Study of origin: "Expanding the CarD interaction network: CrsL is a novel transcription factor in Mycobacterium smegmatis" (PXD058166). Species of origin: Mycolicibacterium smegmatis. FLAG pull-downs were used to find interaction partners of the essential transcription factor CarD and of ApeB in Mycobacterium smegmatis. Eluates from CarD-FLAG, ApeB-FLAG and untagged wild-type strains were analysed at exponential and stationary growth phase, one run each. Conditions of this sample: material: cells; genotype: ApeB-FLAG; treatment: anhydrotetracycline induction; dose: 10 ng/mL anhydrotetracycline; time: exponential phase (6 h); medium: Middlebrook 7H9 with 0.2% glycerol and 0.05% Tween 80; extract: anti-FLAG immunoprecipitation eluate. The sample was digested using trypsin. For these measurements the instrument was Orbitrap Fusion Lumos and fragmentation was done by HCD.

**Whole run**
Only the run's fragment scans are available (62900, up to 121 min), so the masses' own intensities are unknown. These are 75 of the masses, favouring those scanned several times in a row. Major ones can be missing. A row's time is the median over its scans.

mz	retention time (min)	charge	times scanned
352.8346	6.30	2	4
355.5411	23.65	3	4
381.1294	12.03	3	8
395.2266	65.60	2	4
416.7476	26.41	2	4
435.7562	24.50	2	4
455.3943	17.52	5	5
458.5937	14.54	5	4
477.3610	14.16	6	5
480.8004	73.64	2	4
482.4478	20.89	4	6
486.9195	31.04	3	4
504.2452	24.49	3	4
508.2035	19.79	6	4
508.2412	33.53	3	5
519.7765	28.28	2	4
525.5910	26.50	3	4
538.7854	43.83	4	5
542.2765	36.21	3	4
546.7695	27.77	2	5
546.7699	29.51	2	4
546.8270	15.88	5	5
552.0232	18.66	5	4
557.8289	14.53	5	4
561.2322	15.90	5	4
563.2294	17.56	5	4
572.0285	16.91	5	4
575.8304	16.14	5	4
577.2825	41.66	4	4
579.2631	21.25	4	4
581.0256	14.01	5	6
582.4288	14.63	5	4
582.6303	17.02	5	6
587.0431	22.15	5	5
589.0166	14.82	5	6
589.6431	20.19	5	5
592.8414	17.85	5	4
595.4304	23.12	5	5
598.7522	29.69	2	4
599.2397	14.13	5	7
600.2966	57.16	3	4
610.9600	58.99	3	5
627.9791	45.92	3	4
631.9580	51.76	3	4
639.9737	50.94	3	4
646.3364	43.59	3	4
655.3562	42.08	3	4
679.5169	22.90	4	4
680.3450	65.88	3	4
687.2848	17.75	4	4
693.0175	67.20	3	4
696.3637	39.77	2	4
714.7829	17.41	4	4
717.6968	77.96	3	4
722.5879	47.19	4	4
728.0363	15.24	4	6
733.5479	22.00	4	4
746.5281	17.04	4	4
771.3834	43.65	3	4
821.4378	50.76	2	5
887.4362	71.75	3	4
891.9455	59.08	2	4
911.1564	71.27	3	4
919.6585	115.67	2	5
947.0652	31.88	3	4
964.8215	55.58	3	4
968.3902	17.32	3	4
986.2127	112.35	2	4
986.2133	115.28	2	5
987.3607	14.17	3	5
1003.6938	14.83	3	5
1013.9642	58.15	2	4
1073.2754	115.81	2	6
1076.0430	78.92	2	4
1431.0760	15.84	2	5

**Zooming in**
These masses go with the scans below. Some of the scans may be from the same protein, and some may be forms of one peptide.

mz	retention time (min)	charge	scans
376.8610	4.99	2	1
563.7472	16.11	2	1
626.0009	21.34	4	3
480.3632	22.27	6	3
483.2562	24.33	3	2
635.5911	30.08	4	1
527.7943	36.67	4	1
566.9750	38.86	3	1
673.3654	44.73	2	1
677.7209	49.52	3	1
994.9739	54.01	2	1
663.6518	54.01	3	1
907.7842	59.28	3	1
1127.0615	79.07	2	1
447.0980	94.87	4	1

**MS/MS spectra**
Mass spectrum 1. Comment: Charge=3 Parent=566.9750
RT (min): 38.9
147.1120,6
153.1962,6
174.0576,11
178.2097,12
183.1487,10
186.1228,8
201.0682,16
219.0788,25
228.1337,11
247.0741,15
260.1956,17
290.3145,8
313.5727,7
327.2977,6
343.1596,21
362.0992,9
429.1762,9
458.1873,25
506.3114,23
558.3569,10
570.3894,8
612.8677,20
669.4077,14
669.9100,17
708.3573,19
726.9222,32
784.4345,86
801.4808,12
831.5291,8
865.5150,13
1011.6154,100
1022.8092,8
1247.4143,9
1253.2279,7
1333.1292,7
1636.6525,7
Top candidate: MDDINVPIKDQGIIK (0.99)
Peak assignments: 147.1120 = y1; 219.0788 = a2; 228.1337 = IN internal; 247.0741 = b2; 260.1956 = y2; 343.1596 = DIN internal; 362.0992 = b3; 458.1873 = DDIN internal; 506.3114 = y9^2; 558.3569 = y5; 612.8677 = y11^2; 669.4077 = y12^2; 669.9100 = y12^2 M+1; 726.9222 = y13^2; 784.4345 = y14^2; 801.4808 = y7; 1011.6154 = y9

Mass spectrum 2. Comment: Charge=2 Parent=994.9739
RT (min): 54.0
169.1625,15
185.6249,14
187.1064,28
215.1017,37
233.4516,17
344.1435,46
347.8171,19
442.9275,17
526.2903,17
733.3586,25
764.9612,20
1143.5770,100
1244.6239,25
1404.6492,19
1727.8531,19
Top candidate: DVEIQC(cam)TPELAQMEIGR (0.90)
Peak assignments: 187.1064 = a2; 215.1017 = b2; 344.1435 = b3; 733.3586 = y6; 1143.5770 = y10; 1244.6239 = y11; 1404.6492 = y12

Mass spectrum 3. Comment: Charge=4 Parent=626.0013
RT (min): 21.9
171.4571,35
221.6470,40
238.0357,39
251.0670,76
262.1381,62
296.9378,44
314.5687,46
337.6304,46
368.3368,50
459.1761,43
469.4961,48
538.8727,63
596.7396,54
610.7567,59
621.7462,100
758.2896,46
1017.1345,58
Top candidate: unassigned

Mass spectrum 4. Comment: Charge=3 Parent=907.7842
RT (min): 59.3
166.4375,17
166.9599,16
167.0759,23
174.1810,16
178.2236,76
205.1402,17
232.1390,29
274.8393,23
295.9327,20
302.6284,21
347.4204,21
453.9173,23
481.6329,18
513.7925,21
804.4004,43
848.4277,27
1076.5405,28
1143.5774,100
Top candidate: GMVFLGKDVEIQC(cam)TPELAQMEIGR (0.60) or something else (0.40)
Peak assignments: 232.1390 = y2; 804.4004 = y7; 848.4277 = b8; 1076.5405 = b10; 1143.5774 = y10

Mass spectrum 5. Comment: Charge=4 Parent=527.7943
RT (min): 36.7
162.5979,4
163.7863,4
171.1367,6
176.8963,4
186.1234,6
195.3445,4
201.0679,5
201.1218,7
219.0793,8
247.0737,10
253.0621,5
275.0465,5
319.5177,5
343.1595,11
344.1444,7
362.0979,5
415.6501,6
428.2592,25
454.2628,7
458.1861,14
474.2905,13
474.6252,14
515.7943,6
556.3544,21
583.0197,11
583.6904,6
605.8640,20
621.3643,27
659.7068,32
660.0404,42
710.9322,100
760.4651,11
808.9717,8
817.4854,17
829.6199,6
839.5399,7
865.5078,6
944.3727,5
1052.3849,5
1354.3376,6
Against scan 1, this peptide measures about 409.24 Da heavier. The peaks in common include scan 1's b2 and b3. Shifted by that mass, divided by the ion's charge: that scan's y1 to 556.3544 (y5 here), y9^2 to 710.9322 (y13^2 here), y11^2 to 817.4854 (y15^2 here).
Top candidate: MDDINVPIKDQGIIKGPVR (0.99)
Peak assignments: 186.1234 = y3^2; 219.0793 = a2; 247.0737 = b2; 343.1595 = DIN internal; 344.1444 = DDI internal; 362.0979 = b3; 428.2592 = y4; 454.2628 = PIKD internal; 458.1861 = DDIN internal; 474.2905 = y13^3; 474.6252 = y13^3 M+1; 556.3544 = y5; 583.0197 = y16^3; 605.8640 = y11^2; 621.3643 = y17^3; 659.7068 = y18^3; 660.0404 = y18^3 M+1; 710.9322 = y13^2; 760.4651 = y14^2; 808.9717 = y15-17^2; 817.4854 = y15^2; 839.5399 = y8; 865.5078 = y16-17^2

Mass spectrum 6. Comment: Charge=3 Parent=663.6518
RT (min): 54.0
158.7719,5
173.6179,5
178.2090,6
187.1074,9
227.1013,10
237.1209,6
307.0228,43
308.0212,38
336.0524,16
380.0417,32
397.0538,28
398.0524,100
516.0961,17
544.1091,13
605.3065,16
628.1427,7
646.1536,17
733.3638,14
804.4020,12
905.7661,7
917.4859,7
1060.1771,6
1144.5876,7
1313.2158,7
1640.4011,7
Top candidate: DVEIQC(cam)TPELAQMEIGR (0.90)
Peak assignments: 187.1074 = a2; 605.3065 = y5; 733.3638 = y6; 804.4020 = y7; 917.4859 = y8

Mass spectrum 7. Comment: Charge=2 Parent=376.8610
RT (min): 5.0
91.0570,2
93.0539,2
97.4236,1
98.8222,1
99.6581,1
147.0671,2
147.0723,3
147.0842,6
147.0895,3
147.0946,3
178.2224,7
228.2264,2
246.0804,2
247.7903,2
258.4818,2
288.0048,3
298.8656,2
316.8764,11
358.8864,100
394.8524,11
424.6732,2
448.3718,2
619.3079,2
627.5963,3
Top candidate: no peptide assigned

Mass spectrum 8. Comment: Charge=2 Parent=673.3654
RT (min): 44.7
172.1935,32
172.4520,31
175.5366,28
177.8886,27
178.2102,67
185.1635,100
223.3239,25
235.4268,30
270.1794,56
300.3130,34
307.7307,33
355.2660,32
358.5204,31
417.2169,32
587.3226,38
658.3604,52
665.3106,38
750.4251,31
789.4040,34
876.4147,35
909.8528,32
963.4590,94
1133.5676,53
Top candidate: VIGLSSMAGIAGNR (0.99)
Peak assignments: 185.1635 = a2; 270.1794 = b3; 417.2169 = y4; 587.3226 = y6; 658.3604 = y7; 789.4040 = y8; 963.4590 = y10; 1133.5676 = y12

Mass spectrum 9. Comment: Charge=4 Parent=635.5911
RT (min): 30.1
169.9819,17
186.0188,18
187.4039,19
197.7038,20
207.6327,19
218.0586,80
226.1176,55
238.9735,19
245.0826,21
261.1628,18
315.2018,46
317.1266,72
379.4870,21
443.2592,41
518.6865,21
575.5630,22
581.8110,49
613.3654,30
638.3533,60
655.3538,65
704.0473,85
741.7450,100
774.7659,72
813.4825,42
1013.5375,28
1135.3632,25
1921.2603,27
Top candidate: GC(cam)VLGAHAVVKGDIPDHSIAVGAPAK (0.90)
Peak assignments: 218.0586 = b2; 226.1176 = GAP internal; 315.2018 = y3; 317.1266 = b3; 443.2592 = y5; 581.8110 = y12^2; 613.3654 = y7; 638.3533 = y13^2; 704.0473 = y22^3; 741.7450 = y23^3; 774.7659 = y24^3; 813.4825 = y9

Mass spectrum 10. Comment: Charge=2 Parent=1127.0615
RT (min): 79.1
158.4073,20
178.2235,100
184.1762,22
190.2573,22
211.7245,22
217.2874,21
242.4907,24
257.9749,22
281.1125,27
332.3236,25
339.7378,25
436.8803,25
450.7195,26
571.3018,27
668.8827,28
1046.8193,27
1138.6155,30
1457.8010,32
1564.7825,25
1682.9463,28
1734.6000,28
Top candidate: unidentified

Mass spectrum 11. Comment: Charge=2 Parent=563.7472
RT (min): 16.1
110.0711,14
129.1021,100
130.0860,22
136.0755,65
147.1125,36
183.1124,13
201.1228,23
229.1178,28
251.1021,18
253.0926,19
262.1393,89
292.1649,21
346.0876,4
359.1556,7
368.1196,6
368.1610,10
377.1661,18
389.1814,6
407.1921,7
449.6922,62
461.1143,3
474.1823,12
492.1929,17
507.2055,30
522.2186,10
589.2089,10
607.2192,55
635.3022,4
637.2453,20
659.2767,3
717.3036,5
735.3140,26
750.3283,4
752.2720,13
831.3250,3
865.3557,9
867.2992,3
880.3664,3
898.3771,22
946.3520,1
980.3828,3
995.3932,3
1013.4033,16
Top candidate: unassigned

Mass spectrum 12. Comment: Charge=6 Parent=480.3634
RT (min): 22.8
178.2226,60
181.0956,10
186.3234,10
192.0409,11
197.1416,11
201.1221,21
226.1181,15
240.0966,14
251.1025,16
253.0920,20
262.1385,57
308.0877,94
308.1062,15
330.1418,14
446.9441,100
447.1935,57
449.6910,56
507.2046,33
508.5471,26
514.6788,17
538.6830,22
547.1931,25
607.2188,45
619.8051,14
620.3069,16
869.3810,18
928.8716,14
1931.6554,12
Top candidate: unassigned

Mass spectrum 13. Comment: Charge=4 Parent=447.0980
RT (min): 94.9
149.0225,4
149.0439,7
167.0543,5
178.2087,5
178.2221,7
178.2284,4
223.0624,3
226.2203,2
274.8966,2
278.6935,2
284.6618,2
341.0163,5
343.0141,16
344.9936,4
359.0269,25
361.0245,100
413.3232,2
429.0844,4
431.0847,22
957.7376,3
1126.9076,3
Top candidate: none found

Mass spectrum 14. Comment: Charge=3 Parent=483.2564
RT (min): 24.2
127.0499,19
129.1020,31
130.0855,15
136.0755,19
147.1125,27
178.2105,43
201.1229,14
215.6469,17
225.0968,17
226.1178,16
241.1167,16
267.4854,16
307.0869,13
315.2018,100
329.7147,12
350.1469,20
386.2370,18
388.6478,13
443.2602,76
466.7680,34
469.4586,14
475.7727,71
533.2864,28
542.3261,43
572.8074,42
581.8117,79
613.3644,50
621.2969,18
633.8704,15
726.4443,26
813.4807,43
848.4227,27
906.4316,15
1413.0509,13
Against scan 9, the neutral mass is about 1091.59 Da lighter. The peaks in common include scan 9's y3, y5, y7, y9 and y12^2.
Top candidate: GDIPDHSIAVGAPAK (0.99)
Peak assignments: 129.1020 = y1-18; 130.0855 = y1-17; 147.1125 = y1; 201.1229 = y2-17; 225.0968 = HS internal; 226.1178 = GAP internal; 315.2018 = y3; 350.1469 = PDH internal; 386.2370 = y4; 443.2602 = y5; 466.7680 = y10-18^2; 475.7727 = y10^2; 533.2864 = y11^2; 542.3261 = y6; 572.8074 = y12-18^2; 581.8117 = y12^2; 613.3644 = y7; 621.2969 = PDHSIA internal; 726.4443 = y8; 813.4807 = y9; 906.4316 = b9

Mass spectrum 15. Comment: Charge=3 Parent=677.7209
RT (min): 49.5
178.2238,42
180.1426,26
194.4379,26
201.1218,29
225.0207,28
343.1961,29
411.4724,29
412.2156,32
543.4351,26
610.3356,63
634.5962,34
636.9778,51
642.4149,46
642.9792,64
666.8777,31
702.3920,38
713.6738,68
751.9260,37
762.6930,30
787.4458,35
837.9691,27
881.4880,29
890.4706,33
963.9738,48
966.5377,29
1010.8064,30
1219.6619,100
Top candidate: VGLSTAVALPVEHDPITLAK (0.90)
Peak assignments: 201.1218 = y2-17; 343.1961 = TAVA internal; 610.3356 = y11^2; 642.4149 = y6; 666.8777 = y12^2; 702.3920 = y13^2; 751.9260 = y14^2; 787.4458 = y15^2; 837.9691 = y16^2; 881.4880 = y17^2; 966.5377 = y19^2; 1219.6619 = y11

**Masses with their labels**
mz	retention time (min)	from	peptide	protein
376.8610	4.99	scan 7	not assigned	-
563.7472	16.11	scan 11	not assigned	-
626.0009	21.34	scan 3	not assigned	-
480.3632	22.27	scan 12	not assigned	-
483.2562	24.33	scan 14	GDIPDHSIAVGAPAK	Hexapeptide transferase family protein (I7FB24)
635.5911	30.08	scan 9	GC(cam)VLGAHAVVKGDIPDHSIAVGAPAK	Hexapeptide transferase family protein (I7FB24)
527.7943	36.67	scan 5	MDDINVPIKDQGIIKGPVR	Hexapeptide transferase family protein (I7FB24)
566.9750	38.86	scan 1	MDDINVPIKDQGIIK	Hexapeptide transferase family protein (I7FB24)
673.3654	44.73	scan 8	VIGLSSMAGIAGNR	fabG4
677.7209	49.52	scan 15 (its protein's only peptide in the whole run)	VGLSTAVALPVEHDPITLAK	Luciferase-like domain-containing protein (A0R3L9) (rests on one peptide)
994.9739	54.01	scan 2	DVEIQC(cam)TPELAQMEIGR	Hexapeptide transferase family protein (I7FB24)
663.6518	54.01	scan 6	DVEIQC(cam)TPELAQMEIGR	Hexapeptide transferase family protein (I7FB24)
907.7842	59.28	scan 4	GMVFLGKDVEIQC(cam)TPELAQMEIGR (uncertain)	Hexapeptide transferase family protein (I7FB24), if the peptide is right
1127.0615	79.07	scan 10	not assigned	-
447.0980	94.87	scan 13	not assigned	-

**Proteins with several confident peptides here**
- Scans 1, 2, 5, 6, 9 and 14: 5 peptides of Hexapeptide transferase family protein (MSMEI_1024, I7FB24). These scans cover residues 73-89, 147-165 and 187-212 of its 247 residues. Scan 4 may belong here too.